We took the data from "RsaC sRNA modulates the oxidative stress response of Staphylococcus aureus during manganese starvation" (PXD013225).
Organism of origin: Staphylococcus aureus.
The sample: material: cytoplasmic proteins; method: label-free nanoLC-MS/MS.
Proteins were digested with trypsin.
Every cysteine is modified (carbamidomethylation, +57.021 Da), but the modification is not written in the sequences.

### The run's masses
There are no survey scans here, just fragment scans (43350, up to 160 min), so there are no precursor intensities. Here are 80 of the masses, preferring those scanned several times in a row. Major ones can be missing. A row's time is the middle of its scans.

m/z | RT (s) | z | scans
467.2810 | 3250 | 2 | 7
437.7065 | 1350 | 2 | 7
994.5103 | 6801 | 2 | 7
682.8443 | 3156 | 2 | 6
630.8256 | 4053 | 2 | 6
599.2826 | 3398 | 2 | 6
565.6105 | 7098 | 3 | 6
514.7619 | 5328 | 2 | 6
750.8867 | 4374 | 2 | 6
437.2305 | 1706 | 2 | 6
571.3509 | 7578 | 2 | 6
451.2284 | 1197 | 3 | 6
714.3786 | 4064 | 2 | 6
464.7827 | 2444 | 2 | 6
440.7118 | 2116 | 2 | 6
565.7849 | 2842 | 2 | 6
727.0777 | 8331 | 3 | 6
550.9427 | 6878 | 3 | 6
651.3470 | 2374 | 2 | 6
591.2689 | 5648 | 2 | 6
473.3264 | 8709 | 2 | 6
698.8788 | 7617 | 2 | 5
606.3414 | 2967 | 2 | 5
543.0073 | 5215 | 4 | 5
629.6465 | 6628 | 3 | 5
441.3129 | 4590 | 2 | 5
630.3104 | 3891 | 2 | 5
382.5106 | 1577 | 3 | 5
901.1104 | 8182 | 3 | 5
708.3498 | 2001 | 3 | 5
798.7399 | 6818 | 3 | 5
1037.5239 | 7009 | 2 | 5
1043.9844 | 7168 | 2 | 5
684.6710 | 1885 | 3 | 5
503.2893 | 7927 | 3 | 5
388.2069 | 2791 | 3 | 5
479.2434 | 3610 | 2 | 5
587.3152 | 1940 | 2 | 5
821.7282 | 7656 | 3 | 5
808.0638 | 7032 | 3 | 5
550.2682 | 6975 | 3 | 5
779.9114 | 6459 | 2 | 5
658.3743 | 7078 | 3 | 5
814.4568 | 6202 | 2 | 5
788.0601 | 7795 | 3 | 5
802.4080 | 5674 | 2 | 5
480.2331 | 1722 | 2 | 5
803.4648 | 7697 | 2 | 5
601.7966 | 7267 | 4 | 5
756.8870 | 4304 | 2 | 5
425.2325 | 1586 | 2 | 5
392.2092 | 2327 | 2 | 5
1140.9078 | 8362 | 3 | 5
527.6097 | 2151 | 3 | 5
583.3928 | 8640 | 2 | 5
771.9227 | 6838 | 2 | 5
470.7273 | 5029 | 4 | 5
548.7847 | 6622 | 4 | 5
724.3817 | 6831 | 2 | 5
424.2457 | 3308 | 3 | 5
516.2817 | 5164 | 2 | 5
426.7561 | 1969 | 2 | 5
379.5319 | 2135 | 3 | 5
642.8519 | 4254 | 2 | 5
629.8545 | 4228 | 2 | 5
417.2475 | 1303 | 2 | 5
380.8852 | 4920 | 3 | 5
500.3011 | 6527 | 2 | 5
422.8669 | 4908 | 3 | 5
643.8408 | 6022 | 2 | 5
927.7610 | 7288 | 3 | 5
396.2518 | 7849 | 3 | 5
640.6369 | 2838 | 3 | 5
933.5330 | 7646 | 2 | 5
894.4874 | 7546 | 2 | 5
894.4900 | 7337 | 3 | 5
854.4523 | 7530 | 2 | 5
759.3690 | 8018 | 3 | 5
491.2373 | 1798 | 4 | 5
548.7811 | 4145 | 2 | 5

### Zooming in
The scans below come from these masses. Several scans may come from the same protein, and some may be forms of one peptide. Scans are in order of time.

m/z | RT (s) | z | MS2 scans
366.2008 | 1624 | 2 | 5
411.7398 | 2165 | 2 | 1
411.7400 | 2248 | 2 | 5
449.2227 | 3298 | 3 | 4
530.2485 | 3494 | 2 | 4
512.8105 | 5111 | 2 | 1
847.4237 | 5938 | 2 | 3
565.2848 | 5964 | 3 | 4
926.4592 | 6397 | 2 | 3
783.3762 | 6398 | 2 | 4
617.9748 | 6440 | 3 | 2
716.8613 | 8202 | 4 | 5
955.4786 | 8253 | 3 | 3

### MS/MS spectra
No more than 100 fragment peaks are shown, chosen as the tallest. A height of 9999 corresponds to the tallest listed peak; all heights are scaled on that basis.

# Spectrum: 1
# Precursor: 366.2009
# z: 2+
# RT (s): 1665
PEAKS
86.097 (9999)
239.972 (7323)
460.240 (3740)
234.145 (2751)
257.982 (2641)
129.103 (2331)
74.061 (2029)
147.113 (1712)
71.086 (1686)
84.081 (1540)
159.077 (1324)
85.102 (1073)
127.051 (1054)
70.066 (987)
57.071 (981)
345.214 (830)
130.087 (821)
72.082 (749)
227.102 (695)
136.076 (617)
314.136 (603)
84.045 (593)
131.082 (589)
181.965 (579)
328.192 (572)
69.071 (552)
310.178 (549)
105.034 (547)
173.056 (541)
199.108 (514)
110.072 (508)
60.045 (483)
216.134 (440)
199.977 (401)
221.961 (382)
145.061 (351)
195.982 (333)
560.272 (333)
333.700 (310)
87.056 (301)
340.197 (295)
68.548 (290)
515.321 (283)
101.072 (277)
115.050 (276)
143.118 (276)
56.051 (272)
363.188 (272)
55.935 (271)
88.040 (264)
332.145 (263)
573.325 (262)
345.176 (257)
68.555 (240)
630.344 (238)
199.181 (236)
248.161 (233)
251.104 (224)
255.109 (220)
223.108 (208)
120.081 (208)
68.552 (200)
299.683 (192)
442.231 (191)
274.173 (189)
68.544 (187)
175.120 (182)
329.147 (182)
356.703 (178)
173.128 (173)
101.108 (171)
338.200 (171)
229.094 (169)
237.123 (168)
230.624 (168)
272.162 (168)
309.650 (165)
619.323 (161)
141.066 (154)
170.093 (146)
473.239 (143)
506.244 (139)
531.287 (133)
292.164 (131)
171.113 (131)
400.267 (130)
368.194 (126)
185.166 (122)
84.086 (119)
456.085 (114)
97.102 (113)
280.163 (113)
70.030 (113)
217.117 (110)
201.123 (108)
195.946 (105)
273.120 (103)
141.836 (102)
Peptide: TGIPESK, almost certain, 99%
Source protein: Probable malate:quinone oxidoreductase 2 (mqo2, P65424)
Fragment ions: imm(S) (60.045) | imm(P) (70.066) | a1 (74.061) | imm(E-H2O) (84.045) | imm(K-NH3) (84.081) | imm(L/I) (86.097) | imm(K) (101.108) | y1-H2O (129.103) | y1-NH3 (130.087) | a2 (131.082) | b2-H2O (141.066) | int GI-CO (143.118) | y1 (147.113) | b2 (159.077) | int GI (171.113) | int PE-CO (199.108) | y2-H2O (216.134) | y2-NH3 (217.117) | int PE (227.102) | y4²⁺ (230.624) | y2 (234.145) | b3 (272.162) | int PES (314.136) | y3-H2O (345.176) | y3 (363.188) | y4-H2O (442.231) | y4 (460.240) | y5 (573.325) | y6 (630.344)

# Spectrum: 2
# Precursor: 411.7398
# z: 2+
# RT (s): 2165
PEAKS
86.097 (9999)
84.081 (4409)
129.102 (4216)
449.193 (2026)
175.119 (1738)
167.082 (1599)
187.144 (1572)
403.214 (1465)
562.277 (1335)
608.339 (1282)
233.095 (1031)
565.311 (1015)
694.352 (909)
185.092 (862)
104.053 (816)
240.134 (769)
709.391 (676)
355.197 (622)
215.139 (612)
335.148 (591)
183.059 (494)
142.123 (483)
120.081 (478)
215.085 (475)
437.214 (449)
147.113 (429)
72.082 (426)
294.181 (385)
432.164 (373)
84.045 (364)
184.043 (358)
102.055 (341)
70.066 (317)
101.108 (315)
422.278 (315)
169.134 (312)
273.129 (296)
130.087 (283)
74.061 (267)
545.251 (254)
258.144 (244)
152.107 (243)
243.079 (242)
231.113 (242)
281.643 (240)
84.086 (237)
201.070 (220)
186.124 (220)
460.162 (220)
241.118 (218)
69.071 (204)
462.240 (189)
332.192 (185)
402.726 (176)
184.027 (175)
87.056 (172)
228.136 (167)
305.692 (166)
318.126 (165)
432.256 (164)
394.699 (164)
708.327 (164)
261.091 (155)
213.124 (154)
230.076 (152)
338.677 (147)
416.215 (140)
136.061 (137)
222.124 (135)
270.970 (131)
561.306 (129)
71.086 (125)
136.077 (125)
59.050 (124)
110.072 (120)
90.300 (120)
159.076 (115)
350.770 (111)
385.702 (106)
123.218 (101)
Peptide: LTGEKFK, highly likely, 95%
Source protein: Probable malate:quinone oxidoreductase 2 (mqo2, P65424)
Fragment ions: imm(T) (74.061) | imm(E-H2O) (84.045) | imm(K-NH3) (84.081) | imm(L/I) (86.097) | imm(K) (101.108) | imm(E) (102.055) | imm(F) (120.081) | y1-H2O (129.102) | y1-NH3 (130.087) | y1 (147.113) | a2 (187.144) | b2 (215.139) | y2 (294.181) | y6²⁺ (355.197) | int TGEK (416.215) | y3 (422.278) | y5 (608.339) | y6 (709.391)

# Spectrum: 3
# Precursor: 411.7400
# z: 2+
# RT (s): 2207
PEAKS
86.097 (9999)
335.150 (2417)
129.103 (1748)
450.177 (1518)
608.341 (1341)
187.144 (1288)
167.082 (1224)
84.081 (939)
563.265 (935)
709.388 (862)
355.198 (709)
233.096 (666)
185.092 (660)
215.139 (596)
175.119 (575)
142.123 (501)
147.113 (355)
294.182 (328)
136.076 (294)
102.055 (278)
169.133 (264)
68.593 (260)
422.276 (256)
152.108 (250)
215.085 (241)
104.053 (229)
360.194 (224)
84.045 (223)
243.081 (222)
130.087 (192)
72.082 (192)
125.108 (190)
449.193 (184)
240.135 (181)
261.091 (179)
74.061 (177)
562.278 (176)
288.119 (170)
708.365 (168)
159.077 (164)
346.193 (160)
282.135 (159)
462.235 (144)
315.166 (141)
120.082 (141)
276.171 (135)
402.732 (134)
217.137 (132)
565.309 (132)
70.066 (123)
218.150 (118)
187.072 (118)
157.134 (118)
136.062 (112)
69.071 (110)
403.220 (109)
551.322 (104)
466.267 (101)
Same precursor as scan 2. Recurring here: scan 2's b2, y1, y2, y3, y5, y6 and y6²⁺.
Peptide: LTGEKFK, almost certain, 99%
Source protein: Probable malate:quinone oxidoreductase 2 (mqo2, P65424)
Fragment ions: imm(T) (74.061) | imm(E-H2O) (84.045) | imm(K-NH3) (84.081) | imm(L/I) (86.097) | imm(E) (102.055) | imm(F) (120.082) | y1-H2O (129.103) | y1-NH3 (130.087) | y1 (147.113) | int TG (159.077) | int GE (187.072) | a2 (187.144) | b2 (215.139) | y2-H2O (276.171) | int TGE (288.119) | y2 (294.182) | int GEK (315.166) | y6-H2O²⁺ (346.193) | y6²⁺ (355.198) | precursor-H2O²⁺ (402.732) | y3 (422.276) | int GEKF (462.235) | y4 (551.322) | y5 (608.341) | y6 (709.388)

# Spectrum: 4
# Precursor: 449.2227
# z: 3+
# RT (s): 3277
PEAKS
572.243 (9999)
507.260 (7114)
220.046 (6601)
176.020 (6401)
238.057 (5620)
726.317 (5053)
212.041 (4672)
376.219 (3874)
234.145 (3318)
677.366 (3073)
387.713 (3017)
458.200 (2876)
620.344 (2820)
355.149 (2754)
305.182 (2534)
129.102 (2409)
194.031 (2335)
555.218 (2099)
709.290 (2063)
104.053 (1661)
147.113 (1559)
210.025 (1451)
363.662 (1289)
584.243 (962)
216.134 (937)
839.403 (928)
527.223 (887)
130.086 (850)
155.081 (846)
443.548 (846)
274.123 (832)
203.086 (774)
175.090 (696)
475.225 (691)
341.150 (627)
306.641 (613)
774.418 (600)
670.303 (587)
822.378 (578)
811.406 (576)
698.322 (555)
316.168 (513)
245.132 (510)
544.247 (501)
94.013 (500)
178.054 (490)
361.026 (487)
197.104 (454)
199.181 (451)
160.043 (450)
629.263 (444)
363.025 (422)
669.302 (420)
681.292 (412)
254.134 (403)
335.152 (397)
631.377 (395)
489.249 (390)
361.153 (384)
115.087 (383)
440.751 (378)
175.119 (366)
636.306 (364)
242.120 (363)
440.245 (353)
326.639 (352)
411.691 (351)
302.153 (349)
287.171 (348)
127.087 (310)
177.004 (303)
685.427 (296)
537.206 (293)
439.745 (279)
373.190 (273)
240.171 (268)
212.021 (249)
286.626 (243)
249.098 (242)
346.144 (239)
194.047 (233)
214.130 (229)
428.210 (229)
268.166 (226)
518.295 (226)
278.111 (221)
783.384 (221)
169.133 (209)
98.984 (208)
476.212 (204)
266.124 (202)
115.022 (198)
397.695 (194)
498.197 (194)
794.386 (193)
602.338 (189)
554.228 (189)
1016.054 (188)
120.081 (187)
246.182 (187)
Peptide: GREDNPGIMAASK, almost certain, 99%
Source protein: Probable malate:quinone oxidoreductase 2 (mqo2, P65424)
Fragment ions: imm(M) (104.053) | int PG-CO (127.087) | y1-H2O (129.102) | y1-NH3 (130.086) | y1 (147.113) | int PG (155.081) | int MA-CO (175.090) | b2-NH3 (197.104) | int MA (203.086) | b2 (214.130) | y2-H2O (216.134) | y2 (234.145) | y5-H2O²⁺ (245.132) | y5²⁺ (254.134) | int PGI (268.166) | int MAA (274.123) | b5-NH3²⁺ (278.111) | b5²⁺ (286.626) | y3-H2O (287.171) | int GIM (302.153) | y3 (305.182) | int IMA (316.168) | b6-NH3²⁺ (326.639) | b6²⁺ (335.152) | b7-NH3²⁺ (355.149) | int MAAS (361.153) | b7²⁺ (363.662) | int GIMA (373.190) | y4 (376.219) | y8²⁺ (387.713) | b8-NH3²⁺ (411.691) | precursor-NH3³⁺ (443.548) | b4 (458.200) | y5-H2O (489.249) | y5 (507.260) | a5 (544.247) | b5-H2O (554.228) | b5-NH3 (555.218) | b5 (572.243) | y6-H2O (602.338) | y6 (620.344) | y12-NH3²⁺ (636.306) | b6 (669.302) | y7 (677.366) | a7 (698.322) | b7-NH3 (709.290) | b7 (726.317) | y8 (774.418) | a8 (811.406) | b8-NH3 (822.378) | b8 (839.403)

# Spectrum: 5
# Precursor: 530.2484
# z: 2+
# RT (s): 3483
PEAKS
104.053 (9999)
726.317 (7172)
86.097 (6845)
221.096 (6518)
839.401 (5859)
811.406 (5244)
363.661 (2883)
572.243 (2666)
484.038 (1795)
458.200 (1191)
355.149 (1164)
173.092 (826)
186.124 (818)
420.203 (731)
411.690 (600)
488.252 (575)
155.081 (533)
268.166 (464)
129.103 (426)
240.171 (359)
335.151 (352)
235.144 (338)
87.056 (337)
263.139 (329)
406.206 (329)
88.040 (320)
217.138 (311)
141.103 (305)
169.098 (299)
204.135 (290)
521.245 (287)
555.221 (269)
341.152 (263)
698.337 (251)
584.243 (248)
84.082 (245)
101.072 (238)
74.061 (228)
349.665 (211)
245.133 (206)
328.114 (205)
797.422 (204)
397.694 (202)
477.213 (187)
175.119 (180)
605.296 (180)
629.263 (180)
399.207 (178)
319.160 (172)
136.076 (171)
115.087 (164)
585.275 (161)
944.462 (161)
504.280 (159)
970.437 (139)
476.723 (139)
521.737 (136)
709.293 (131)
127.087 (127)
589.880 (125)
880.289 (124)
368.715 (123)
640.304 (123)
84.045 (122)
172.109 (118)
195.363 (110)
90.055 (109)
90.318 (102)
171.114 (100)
Compared with scan 4, the neutral mass is about 286.16 Da lighter. Shared peaks include that scan's b4, b5, b6²⁺, b7, b7²⁺ and b8. Moved by the same mass: that scan's y4 to 90.055 (y1 here), y5 to 221.096 (y2 here), y8 to 488.252 (y5 here).
Peptide: GREDNPGIMA, almost certain, 99%
Source protein: Probable malate:quinone oxidoreductase 2 (mqo2, P65424)
Fragment ions: imm(E-H2O) (84.045) | imm(L/I) (86.097) | imm(N) (87.056) | imm(D) (88.040) | y1 (90.055) | imm(M) (104.053) | int PG-CO (127.087) | int PG (155.081) | int GI (171.114) | int IM-CO (217.138) | y2 (221.096) | int IM (245.133) | int PGI (268.166) | b6²⁺ (335.151) | b7-NH3²⁺ (355.149) | b7²⁺ (363.661) | int PGIM (399.207) | b8-NH3²⁺ (411.690) | b8²⁺ (420.203) | b4 (458.200) | b9-H2O²⁺ (476.723) | b9-NH3²⁺ (477.213) | y5 (488.252) | precursor-H2O²⁺ (521.245) | precursor-NH3²⁺ (521.737) | b5-NH3 (555.221) | b5 (572.243) | y6-NH3 (585.275) | b7-NH3 (709.293) | b7 (726.317) | a8 (811.406) | b8 (839.401) | b9 (970.437)

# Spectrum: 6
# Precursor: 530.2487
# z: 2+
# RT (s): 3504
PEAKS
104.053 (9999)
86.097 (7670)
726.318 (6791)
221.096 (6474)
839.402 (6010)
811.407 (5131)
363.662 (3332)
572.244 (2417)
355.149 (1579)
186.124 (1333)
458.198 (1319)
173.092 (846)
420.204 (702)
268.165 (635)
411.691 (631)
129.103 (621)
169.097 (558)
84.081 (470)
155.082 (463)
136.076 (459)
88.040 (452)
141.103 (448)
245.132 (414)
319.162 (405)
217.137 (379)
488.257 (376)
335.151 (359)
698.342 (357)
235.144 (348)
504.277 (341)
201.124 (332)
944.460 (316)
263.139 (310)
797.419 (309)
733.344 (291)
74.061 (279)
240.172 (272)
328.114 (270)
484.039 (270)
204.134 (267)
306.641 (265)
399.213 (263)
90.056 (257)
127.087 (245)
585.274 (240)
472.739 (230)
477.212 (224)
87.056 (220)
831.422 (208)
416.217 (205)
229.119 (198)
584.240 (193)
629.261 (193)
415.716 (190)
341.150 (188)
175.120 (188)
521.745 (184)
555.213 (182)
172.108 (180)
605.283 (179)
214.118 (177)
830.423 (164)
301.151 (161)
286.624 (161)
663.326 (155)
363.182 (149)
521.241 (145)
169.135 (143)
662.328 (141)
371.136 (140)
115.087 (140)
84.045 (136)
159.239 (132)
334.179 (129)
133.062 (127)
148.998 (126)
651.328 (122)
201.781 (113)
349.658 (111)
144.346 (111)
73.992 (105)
The same precursor as scan 5 and at about the same time. Recurring here: scan 5's b6²⁺, b7, b7²⁺, b8, b8²⁺, y1, y2 and y5.
Peptide: GREDNPGIMA, almost certain, 98%
Source protein: Probable malate:quinone oxidoreductase 2 (mqo2, P65424)
Fragment ions: imm(E-H2O) (84.045) | imm(L/I) (86.097) | imm(N) (87.056) | imm(D) (88.040) | y1 (90.056) | imm(M) (104.053) | int PG-CO (127.087) | int PG (155.082) | int IM-CO (217.137) | y2 (221.096) | int IM (245.132) | int PGI (268.165) | b5²⁺ (286.624) | y3 (334.179) | b6²⁺ (335.151) | b7-NH3²⁺ (355.149) | b7²⁺ (363.662) | b8-NH3²⁺ (411.691) | b8²⁺ (420.204) | b4 (458.198) | b9-NH3²⁺ (477.212) | y5 (488.257) | precursor-H2O²⁺ (521.241) | precursor-H2O²⁺ isotope (521.745) | b5-NH3 (555.213) | b5 (572.244) | y6-NH3 (585.274) | b7 (726.318) | a8 (811.407) | b8 (839.402)

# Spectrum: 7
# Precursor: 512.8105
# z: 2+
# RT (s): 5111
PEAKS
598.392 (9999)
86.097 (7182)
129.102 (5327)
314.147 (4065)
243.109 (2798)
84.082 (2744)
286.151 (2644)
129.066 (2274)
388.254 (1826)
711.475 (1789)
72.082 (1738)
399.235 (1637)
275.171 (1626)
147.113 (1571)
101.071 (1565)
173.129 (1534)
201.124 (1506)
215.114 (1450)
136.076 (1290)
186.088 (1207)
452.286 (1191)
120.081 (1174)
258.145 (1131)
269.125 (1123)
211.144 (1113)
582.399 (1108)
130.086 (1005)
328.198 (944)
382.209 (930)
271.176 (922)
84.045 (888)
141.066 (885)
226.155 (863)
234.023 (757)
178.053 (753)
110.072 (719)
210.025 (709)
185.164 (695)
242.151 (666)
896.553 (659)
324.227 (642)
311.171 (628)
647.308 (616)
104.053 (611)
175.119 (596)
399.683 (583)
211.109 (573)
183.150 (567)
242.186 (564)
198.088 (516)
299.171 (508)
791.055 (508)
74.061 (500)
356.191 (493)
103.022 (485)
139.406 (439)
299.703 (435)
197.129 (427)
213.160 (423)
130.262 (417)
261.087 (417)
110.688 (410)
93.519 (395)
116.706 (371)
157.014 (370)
Peptide: AGGGAIPLLQK, almost certain, 99%
Source protein: Probable malate:quinone oxidoreductase 2 (mqo2, P65424)
Fragment ions: imm(Q-NH3) (84.045) | imm(K-NH3) (84.082) | imm(L/I) (86.097) | a2 (101.071) | b2 (129.066) | y1-H2O (129.102) | y1-NH3 (130.086) | y1 (147.113) | int IP-CO (183.150) | b3 (186.088) | int IP (211.144) | a4 (215.114) | int LQ (242.151) | b4 (243.109) | y2-NH3 (258.145) | y2 (275.171) | a5 (286.151) | int GGAI (299.171) | y5²⁺ (299.703) | b5 (314.147) | int IPL (324.227) | y3 (388.254) | int PLLQ (452.286) | y5 (598.392) | y6 (711.475) | y9 (896.553)

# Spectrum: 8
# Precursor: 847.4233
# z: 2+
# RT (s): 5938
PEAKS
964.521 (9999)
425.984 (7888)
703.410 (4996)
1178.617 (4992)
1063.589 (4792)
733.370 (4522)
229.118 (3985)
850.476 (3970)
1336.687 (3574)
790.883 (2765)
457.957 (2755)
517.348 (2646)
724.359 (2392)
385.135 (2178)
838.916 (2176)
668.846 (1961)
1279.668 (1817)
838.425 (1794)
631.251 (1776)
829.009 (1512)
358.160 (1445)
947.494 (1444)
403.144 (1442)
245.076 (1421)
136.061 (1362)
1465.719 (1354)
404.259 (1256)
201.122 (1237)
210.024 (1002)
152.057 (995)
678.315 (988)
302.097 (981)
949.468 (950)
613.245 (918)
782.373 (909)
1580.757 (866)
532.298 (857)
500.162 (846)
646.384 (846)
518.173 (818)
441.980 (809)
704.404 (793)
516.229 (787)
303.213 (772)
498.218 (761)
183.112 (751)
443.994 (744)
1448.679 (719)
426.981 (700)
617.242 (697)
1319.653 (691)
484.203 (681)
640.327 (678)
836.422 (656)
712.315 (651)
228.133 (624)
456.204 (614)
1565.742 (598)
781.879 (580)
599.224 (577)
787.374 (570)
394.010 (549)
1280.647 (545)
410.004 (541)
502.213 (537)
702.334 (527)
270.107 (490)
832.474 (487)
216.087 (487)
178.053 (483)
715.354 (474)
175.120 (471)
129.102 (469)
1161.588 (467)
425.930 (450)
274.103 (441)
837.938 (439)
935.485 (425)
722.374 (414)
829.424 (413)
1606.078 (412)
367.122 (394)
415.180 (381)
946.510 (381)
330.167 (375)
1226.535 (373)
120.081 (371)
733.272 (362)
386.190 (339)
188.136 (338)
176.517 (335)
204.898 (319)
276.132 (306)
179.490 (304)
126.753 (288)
Peptide: IDEGTDVNFGELTRK, almost certain, 99%
Source protein: Probable malate:quinone oxidoreductase 2 (mqo2, P65424)
Fragment ions: imm(F) (120.081) | y1-H2O (129.102) | a2 (201.122) | b2 (229.118) | int DE (245.076) | int GTD (274.103) | int DEG (302.097) | y2 (303.213) | a3 (330.167) | b3 (358.160) | int DEGT (403.144) | y3 (404.259) | b4 (415.180) | b5-H2O (498.218) | b5 (516.229) | y4 (517.348) | y9²⁺ (532.298) | b6-H2O (613.245) | b6 (631.251) | y11²⁺ (640.327) | y5 (646.384) | y12²⁺ (668.846) | y6 (703.410) | b7-H2O (712.315) | y13-H2O²⁺ (724.359) | y13²⁺ (733.370) | y14-H2O²⁺ (781.879) | y14-NH3²⁺ (782.373) | y14²⁺ (790.883) | y7-H2O (832.474) | precursor-H2O²⁺ (838.425) | precursor-NH3²⁺ (838.916) | y7 (850.476) | y8-H2O (946.510) | y8-NH3 (947.494) | y8 (964.521) | y9 (1063.589) | y10-NH3 (1161.588) | y10 (1178.617) | y11 (1279.668) | y12-NH3 (1319.653) | y12 (1336.687) | y13 (1465.719) | y14 (1580.757)

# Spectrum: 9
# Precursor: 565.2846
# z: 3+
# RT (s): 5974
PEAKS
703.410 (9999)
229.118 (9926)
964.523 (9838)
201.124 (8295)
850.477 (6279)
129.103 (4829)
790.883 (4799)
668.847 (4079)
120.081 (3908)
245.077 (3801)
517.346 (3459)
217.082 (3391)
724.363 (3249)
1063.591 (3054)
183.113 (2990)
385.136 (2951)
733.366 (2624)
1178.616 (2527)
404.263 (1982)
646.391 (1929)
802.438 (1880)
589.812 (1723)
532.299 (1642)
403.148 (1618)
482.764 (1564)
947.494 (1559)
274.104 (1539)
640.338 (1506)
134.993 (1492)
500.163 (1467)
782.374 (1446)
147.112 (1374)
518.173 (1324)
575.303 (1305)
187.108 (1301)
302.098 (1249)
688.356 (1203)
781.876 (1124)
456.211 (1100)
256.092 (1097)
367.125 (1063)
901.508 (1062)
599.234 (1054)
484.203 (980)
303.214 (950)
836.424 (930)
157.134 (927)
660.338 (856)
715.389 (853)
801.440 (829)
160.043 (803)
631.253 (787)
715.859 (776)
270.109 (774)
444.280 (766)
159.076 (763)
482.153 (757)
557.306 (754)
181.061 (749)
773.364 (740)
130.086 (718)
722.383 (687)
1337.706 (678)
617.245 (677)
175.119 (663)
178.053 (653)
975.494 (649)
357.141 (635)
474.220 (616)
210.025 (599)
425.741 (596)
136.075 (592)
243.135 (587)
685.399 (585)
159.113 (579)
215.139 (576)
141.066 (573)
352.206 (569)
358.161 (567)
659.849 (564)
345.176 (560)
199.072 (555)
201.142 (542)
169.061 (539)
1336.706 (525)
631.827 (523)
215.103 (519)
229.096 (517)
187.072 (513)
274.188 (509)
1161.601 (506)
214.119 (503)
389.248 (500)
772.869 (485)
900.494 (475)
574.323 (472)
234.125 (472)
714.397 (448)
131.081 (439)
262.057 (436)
The same neutral mass as scan 8, at another charge. Shared peaks include that scan's y8, y9, y9²⁺, y10, y11²⁺, y12²⁺, y13²⁺ and y14²⁺.
Peptide: IDEGTDVNFGELTRK, almost certain, 99%
Source protein: Probable malate:quinone oxidoreductase 2 (mqo2, P65424)
Fragment ions: imm(F) (120.081) | y1-H2O (129.103) | y1-NH3 (130.086) | int GT-CO (131.081) | int GT-H2O (141.066) | y1 (147.112) | int GT (159.076) | int EG-H2O (169.061) | int EG (187.072) | int DV-CO (187.108) | int TD-H2O (199.072) | a2 (201.124) | int VN (214.119) | int DV (215.103) | int LT (215.139) | int TD (217.082) | b2 (229.118) | int EL (243.135) | int DE (245.077) | int GTD-H2O (256.092) | int GTD (274.104) | int DEG (302.098) | y2 (303.214) | y6²⁺ (352.206) | b3 (358.161) | int DEGT (403.148) | y3 (404.263) | y7²⁺ (425.741) | y8²⁺ (482.764) | y4 (517.346) | y9²⁺ (532.299) | y10²⁺ (589.812) | b6 (631.253) | y11-NH3²⁺ (631.827) | y11²⁺ (640.338) | y5 (646.391) | y12-NH3²⁺ (660.338) | y12²⁺ (668.847) | y6-H2O (685.399) | y6 (703.410) | y13-H2O²⁺ (724.363) | y13²⁺ (733.366) | y14-H2O²⁺ (781.876) | y14-NH3²⁺ (782.374) | y14²⁺ (790.883) | y7 (850.477) | y8-NH3 (947.494) | y8 (964.523) | y9 (1063.591) | y10-NH3 (1161.601) | y10 (1178.616)

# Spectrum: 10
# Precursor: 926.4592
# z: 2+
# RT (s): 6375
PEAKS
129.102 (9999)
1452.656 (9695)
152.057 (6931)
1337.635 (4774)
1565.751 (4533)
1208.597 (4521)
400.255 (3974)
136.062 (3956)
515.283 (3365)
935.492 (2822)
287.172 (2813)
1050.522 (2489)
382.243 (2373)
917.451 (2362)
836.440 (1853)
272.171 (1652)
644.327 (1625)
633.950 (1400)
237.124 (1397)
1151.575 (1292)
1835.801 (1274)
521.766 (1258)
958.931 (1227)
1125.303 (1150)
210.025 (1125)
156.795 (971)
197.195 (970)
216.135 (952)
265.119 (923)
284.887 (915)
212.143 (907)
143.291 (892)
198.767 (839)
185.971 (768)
Peptide: ASKIDEGTDVNFGELTR, almost certain, 99%
Source protein: Probable malate:quinone oxidoreductase 2 (mqo2, P65424)
Fragment ions: int SK (216.135) | b3 (287.172) | b4-H2O (382.243) | b4 (400.255) | b5 (515.283) | b6 (644.327) | y7 (836.440) | precursor-H2O²⁺ (917.451) | y8 (935.492) | y9 (1050.522) | y10 (1151.575) | y11 (1208.597) | y12 (1337.635) | y13 (1452.656) | y14 (1565.751)

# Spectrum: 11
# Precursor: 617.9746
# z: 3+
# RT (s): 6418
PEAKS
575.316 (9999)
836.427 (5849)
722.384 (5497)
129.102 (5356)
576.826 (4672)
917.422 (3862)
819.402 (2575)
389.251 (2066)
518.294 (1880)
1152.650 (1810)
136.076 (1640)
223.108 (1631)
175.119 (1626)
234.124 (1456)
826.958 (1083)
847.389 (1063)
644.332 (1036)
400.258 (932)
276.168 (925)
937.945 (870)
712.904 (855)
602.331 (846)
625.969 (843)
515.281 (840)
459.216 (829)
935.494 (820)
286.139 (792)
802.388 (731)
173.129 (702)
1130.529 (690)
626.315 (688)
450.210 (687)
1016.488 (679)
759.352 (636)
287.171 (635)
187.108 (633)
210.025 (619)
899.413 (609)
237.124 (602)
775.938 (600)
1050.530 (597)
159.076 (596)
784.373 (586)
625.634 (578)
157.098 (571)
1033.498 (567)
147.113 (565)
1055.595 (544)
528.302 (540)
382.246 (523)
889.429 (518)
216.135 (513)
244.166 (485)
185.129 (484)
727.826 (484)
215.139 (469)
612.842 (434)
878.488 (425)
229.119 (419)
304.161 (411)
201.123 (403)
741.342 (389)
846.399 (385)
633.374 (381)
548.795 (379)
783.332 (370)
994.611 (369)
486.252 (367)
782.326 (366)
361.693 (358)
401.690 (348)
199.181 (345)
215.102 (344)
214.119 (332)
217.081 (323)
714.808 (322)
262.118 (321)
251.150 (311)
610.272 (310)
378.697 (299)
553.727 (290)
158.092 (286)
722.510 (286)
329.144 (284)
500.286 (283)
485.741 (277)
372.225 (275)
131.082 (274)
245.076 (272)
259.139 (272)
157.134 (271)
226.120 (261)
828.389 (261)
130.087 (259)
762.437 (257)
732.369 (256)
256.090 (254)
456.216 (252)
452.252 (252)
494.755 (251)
The same neutral mass as scan 10, in a different charge state. Recurring here: that scan's b3, b4, b5, b6, y7, y8 and y9.
Peptide: ASKIDEGTDVNFGELTR, almost certain, 99%
Source protein: Probable malate:quinone oxidoreductase 2 (mqo2, P65424)
Fragment ions: a2 (131.082) | y1-NH3 (158.092) | b2 (159.076) | y1 (175.119) | int DV-CO (187.108) | int ID-CO (201.123) | int VN (214.119) | int DV (215.102) | int LT (215.139) | int SK (216.135) | int TD (217.081) | int ID (229.119) | int NF-CO (234.124) | int DE (245.076) | y2-NH3 (259.139) | int NF (262.118) | y2 (276.168) | b3 (287.171) | int DVN (329.144) | y6²⁺ (361.693) | y3-NH3 (372.225) | b4-H2O (382.246) | y3 (389.251) | b4 (400.258) | b9-H2O²⁺ (450.210) | b9²⁺ (459.216) | y4-H2O (500.286) | b5 (515.281) | y4 (518.294) | y5 (575.316) | b6-H2O (626.315) | b6 (644.332) | y6 (722.384) | b8 (802.388) | y7-NH3 (819.402) | y7 (836.427) | a9 (889.429) | b9-H2O (899.413) | b9 (917.422) | y8 (935.494) | b10 (1016.488) | y9-NH3 (1033.498) | y9 (1050.530) | b11 (1130.529)

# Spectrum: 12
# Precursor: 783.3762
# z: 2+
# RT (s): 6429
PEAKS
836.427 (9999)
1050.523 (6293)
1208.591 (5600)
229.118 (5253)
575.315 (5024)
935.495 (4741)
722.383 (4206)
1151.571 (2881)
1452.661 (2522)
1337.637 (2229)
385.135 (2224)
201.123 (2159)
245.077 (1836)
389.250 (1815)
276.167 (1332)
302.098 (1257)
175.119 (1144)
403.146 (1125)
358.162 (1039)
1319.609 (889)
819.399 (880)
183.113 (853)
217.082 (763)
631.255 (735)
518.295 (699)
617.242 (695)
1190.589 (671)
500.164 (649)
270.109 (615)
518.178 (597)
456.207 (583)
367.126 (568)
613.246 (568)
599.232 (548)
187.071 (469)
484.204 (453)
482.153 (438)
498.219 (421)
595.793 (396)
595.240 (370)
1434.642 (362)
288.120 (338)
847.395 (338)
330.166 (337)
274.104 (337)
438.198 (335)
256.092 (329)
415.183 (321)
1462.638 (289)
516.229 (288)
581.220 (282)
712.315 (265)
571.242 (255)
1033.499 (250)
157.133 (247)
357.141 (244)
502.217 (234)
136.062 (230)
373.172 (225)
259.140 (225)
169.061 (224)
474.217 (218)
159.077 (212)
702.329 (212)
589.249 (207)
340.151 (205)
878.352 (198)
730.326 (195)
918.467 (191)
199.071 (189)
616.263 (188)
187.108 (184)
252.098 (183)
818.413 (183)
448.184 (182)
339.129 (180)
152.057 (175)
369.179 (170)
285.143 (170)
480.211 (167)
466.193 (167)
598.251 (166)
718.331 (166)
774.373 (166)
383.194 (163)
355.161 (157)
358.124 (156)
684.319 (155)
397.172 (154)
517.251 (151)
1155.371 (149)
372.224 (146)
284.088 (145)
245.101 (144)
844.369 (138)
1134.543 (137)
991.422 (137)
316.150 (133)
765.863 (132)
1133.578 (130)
Against scan 9, the neutral mass is about 128.09 Da lighter. Shared peaks include scan 9's b2, b3 and b6. Shifted by that mass: that scan's y2 to 175.119 (y1 here), y3 to 276.167 (y2 here), y4 to 389.250 (y3 here), y5 to 518.295 (y4 here), y6 to 575.315 (y5 here).
Peptide: IDEGTDVNFGELTR, almost certain, 99%
Source protein: Probable malate:quinone oxidoreductase 2 (mqo2, P65424)
Fragment ions: int GT (159.077) | int EG-H2O (169.061) | y1 (175.119) | int EG (187.071) | int TD-H2O (199.071) | a2 (201.123) | int TD (217.082) | b2 (229.118) | int DE (245.077) | int GTD-H2O (256.092) | y2-NH3 (259.140) | int EGT-H2O (270.109) | int GTD (274.104) | y2 (276.167) | int DEG-H2O (284.088) | int EGT (288.120) | int DEG (302.098) | int TDV (316.150) | a3 (330.166) | b3-H2O (340.151) | b3 (358.162) | y3-NH3 (372.224) | int GTDV (373.172) | y3 (389.250) | b4-H2O (397.172) | int DEGT (403.146) | b4 (415.183) | int NFGE (448.184) | b5-H2O (498.219) | b5 (516.229) | y9-NH3²⁺ (517.251) | y4 (518.295) | y5 (575.315) | y11-H2O²⁺ (595.793) | b6-H2O (613.246) | b6 (631.255) | a7 (702.329) | b7-H2O (712.315) | y6 (722.383) | b7 (730.326) | precursor-H2O²⁺ (774.373) | y7-H2O (818.413) | y7-NH3 (819.399) | y7 (836.427) | b8 (844.369) | y8-NH3 (918.467) | y8 (935.495) | y9-NH3 (1033.499) | y9 (1050.523) | y10-NH3 (1134.543) | y10 (1151.571) | y11-H2O (1190.589) | y11 (1208.591) | y12 (1337.637) | y13-H2O (1434.642) | y13 (1452.661)

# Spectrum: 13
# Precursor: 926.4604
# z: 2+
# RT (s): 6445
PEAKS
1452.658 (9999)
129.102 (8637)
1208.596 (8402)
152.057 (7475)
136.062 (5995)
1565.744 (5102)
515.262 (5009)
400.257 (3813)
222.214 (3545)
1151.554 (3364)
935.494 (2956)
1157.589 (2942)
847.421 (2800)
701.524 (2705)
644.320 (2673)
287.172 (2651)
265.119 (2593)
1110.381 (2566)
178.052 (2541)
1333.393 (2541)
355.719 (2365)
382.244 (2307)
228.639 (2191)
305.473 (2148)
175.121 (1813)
Same precursor as scan 10. Shared peaks include scan 10's b3, b4, b6, y8, y10, y11, y13 and y14.
Peptide: ASKIDEGTDVNFGELTR, highly likely, 90%
Source protein: Probable malate:quinone oxidoreductase 2 (mqo2, P65424)
Fragment ions: y1 (175.121) | b3 (287.172) | b4-H2O (382.244) | b4 (400.257) | b6 (644.320) | y15²⁺ (847.421) | y8 (935.494) | y10 (1151.554) | y11 (1208.596) | y13 (1452.658) | y14 (1565.744)

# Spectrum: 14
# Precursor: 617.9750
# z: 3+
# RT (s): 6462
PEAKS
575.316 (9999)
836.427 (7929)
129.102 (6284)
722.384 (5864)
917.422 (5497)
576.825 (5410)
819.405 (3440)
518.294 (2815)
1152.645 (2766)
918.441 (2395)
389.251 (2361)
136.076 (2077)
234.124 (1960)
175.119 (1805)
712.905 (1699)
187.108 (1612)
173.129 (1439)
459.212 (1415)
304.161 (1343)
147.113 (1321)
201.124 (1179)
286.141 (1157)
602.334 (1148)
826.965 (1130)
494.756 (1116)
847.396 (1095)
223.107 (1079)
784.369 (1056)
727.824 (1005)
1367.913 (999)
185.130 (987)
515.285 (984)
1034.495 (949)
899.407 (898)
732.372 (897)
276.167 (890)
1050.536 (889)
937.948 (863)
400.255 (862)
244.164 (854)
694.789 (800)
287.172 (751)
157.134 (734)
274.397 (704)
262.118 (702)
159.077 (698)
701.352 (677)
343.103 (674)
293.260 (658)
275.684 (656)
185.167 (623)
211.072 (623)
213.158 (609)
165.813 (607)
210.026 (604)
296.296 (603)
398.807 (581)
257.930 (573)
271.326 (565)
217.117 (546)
Same neutral mass as scan 10, at another charge. Shared peaks include scan 10's b3, b4, b5 and y7.
Peptide: ASKIDEGTDVNFGELTR, almost certain, 99%
Source protein: Probable malate:quinone oxidoreductase 2 (mqo2, P65424)
Fragment ions: b2 (159.077) | y1 (175.119) | int NF-CO (234.124) | int NF (262.118) | y2 (276.167) | b3 (287.172) | y3 (389.251) | b4 (400.255) | b9²⁺ (459.212) | b5 (515.285) | y4 (518.294) | y5 (575.316) | b7 (701.352) | y6 (722.384) | y7-NH3 (819.405) | y7 (836.427) | b9-H2O (899.407) | b9 (917.422)

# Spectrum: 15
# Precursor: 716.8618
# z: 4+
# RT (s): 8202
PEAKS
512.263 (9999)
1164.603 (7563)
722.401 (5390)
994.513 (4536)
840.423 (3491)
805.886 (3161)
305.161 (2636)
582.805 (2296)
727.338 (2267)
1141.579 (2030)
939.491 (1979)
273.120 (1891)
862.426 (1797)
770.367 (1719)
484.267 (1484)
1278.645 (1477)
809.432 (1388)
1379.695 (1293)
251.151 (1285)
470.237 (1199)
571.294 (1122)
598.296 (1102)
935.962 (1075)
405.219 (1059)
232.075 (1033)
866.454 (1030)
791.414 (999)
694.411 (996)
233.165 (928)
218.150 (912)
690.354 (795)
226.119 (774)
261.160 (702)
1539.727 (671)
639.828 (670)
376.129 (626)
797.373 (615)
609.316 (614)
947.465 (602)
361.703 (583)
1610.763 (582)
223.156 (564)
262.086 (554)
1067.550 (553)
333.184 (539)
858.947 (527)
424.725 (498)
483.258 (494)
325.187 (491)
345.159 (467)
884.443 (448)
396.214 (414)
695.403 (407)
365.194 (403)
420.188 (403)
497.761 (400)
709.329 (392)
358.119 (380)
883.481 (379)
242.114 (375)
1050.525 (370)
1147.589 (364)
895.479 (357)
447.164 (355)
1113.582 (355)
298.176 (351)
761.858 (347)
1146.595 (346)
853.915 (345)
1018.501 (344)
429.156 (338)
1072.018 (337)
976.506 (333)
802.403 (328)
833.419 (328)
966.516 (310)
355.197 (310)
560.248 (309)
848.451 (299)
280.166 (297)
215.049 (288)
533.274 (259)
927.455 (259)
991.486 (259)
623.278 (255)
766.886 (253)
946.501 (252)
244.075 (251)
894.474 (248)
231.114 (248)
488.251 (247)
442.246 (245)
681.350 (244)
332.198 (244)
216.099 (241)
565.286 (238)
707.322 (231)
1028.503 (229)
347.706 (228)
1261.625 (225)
Peptide: HLGGFPISGQFLACTNPQVIEQHDAK, almost certain, 99%
Source protein: Probable malate:quinone oxidoreductase 2 (mqo2, P65424)
Fragment ions: int TN (216.099) | y2 (218.150) | a2 (223.156) | int PQ (226.119) | int AC (232.075) | int FL-CO (233.165) | int CT-H2O (244.075) | b2 (251.151) | int FL (261.160) | int CT (262.086) | int SGQ (273.120) | int PIS-H2O (280.166) | int PIS (298.176) | b6²⁺ (305.161) | int PQV (325.187) | int FLA (332.198) | int LAC (345.159) | int PISG (355.197) | int CTN-H2O (358.119) | b7²⁺ (361.703) | b4 (365.194) | int CTN (376.129) | b8-H2O²⁺ (396.214) | b8²⁺ (405.219) | int SGQF (420.188) | b9-H2O²⁺ (424.725) | int ACTN (447.164) | y4 (470.237) | int PISGQ (483.258) | a5 (484.267) | b10²⁺ (497.761) | b5 (512.263) | b11²⁺ (571.294) | y10²⁺ (582.805) | y5 (598.296) | b6 (609.316) | y11²⁺ (639.828) | y12-H2O²⁺ (681.350) | y12²⁺ (690.354) | y6-H2O (709.329) | b7 (722.401) | y6 (727.338) | y13-NH3²⁺ (761.858) | y13²⁺ (770.367) | b8-H2O (791.414) | y14-NH3²⁺ (797.373) | y14²⁺ (805.886) | b8 (809.432) | y7 (840.423) | b9-H2O (848.451) | y15-NH3²⁺ (853.915) | y15²⁺ (862.426) | b9 (866.454) | y16-NH3²⁺ (927.455) | y16²⁺ (935.962) | y8 (939.491) | a10 (966.516) | b10-H2O (976.506) | y17-NH3²⁺ (991.486) | b10 (994.513) | y18²⁺ (1028.503) | y9-NH3 (1050.525) | y9 (1067.550) | y19²⁺ (1072.018) | a11 (1113.582) | b11 (1141.579) | y10-H2O (1146.595) | y10-H2O isotope (1147.589) | y10 (1164.603) | y11-NH3 (1261.625) | y11 (1278.645) | y12 (1379.695) | y13 (1539.727) | y14 (1610.763)

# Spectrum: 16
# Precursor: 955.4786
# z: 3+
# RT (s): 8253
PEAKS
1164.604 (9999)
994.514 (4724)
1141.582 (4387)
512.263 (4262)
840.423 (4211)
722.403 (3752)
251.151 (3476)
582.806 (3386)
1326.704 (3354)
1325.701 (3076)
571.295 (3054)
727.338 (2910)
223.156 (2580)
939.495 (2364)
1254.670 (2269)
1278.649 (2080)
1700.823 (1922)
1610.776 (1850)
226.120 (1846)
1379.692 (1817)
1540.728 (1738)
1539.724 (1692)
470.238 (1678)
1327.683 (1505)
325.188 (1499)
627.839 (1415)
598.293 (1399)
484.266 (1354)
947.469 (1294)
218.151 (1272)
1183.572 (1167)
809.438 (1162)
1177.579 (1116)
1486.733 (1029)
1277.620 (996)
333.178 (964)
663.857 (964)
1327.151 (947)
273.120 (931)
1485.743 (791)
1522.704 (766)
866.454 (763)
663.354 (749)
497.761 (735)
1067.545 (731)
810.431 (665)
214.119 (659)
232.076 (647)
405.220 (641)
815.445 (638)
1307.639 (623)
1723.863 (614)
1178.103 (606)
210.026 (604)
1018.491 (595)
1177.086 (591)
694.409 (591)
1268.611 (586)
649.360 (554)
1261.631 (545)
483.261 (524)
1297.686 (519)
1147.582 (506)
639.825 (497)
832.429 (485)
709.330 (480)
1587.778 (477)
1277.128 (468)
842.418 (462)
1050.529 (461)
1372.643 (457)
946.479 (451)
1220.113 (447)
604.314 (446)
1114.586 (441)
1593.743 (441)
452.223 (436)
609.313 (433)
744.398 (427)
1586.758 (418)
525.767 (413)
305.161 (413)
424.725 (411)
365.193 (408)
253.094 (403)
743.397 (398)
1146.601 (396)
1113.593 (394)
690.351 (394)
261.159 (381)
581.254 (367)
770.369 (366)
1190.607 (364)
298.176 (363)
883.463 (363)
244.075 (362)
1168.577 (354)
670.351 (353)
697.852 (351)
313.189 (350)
The same neutral mass as scan 15, at another charge. The peaks in common include scan 15's y10²⁺, y11, y11²⁺, y12, y12²⁺, y13, y13²⁺ and y14.
Peptide: HLGGFPISGQFLACTNPQVIEQHDAK, almost certain, 99%
Source protein: Probable malate:quinone oxidoreductase 2 (mqo2, P65424)
Fragment ions: y2 (218.151) | a2 (223.156) | int PQ (226.120) | int AC (232.076) | b2 (251.151) | int HD (253.094) | int FL (261.159) | int SGQ (273.120) | int PIS (298.176) | b6²⁺ (305.161) | int PQV (325.188) | y3 (333.178) | b4 (365.193) | b8²⁺ (405.220) | b9-H2O²⁺ (424.725) | y4-H2O (452.223) | y4 (470.238) | int PISGQ (483.261) | a5 (484.266) | b10²⁺ (497.761) | b5 (512.263) | y9-NH3²⁺ (525.767) | b11²⁺ (571.295) | y10²⁺ (582.806) | y5 (598.293) | b6 (609.313) | b12²⁺ (627.839) | y11²⁺ (639.825) | b13²⁺ (663.354) | b13²⁺ isotope (663.857) | y12²⁺ (690.351) | a7 (694.409) | y6-H2O (709.330) | b7 (722.403) | y6 (727.338) | y13²⁺ (770.369) | b8 (809.438) | y7 (840.423) | b9 (866.454) | y8 (939.495) | b10 (994.514) | y9-NH3 (1050.529) | y9 (1067.545) | a11 (1113.593) | b11 (1141.582) | y10-H2O (1146.601) | y10-NH3 (1147.582) | y10 (1164.604) | y21-NH3²⁺ (1168.577) | y21²⁺ (1177.086) | y21²⁺ isotope (1177.579) | b12 (1254.670) | y11-NH3 (1261.631) | y11 (1278.649) | y24²⁺ (1307.639) | b13 (1325.701) | b13 isotope (1326.704) | y12 (1379.692) | b14 (1485.743) | y13-NH3 (1522.704) | y13 (1539.724) | y13 isotope (1540.728) | y14-NH3 (1593.743) | y14 (1610.776) | b16 (1700.823) | y15 (1723.863)

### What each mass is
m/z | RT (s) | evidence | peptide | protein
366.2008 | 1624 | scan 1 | TGIPESK | mqo2
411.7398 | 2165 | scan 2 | LTGEKFK | mqo2
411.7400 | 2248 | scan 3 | LTGEKFK | mqo2
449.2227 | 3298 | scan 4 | GREDNPGIMAASK | mqo2
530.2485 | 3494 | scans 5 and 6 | GREDNPGIMA | mqo2
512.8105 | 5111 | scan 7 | AGGGAIPLLQK | mqo2
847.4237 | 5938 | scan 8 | IDEGTDVNFGELTRK | mqo2
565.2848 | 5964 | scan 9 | IDEGTDVNFGELTRK | mqo2
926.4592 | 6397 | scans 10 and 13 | ASKIDEGTDVNFGELTR | mqo2
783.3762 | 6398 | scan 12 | IDEGTDVNFGELTR | mqo2
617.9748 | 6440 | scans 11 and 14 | ASKIDEGTDVNFGELTR | mqo2
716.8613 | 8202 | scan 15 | HLGGFPISGQFLACTNPQVIEQHDAK | mqo2
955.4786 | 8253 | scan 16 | HLGGFPISGQFLACTNPQVIEQHDAK | mqo2

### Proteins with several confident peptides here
- Scans 1, 2, 3, 4, 5, 6, 7, 8, 9, 10, 11, 12, 13, 14, 15 and 16: 9 peptides of Probable malate:quinone oxidoreductase 2 (mqo2, P65424). These scans cover residues 163-190, 228-234 and 244-287 of its 498 residues.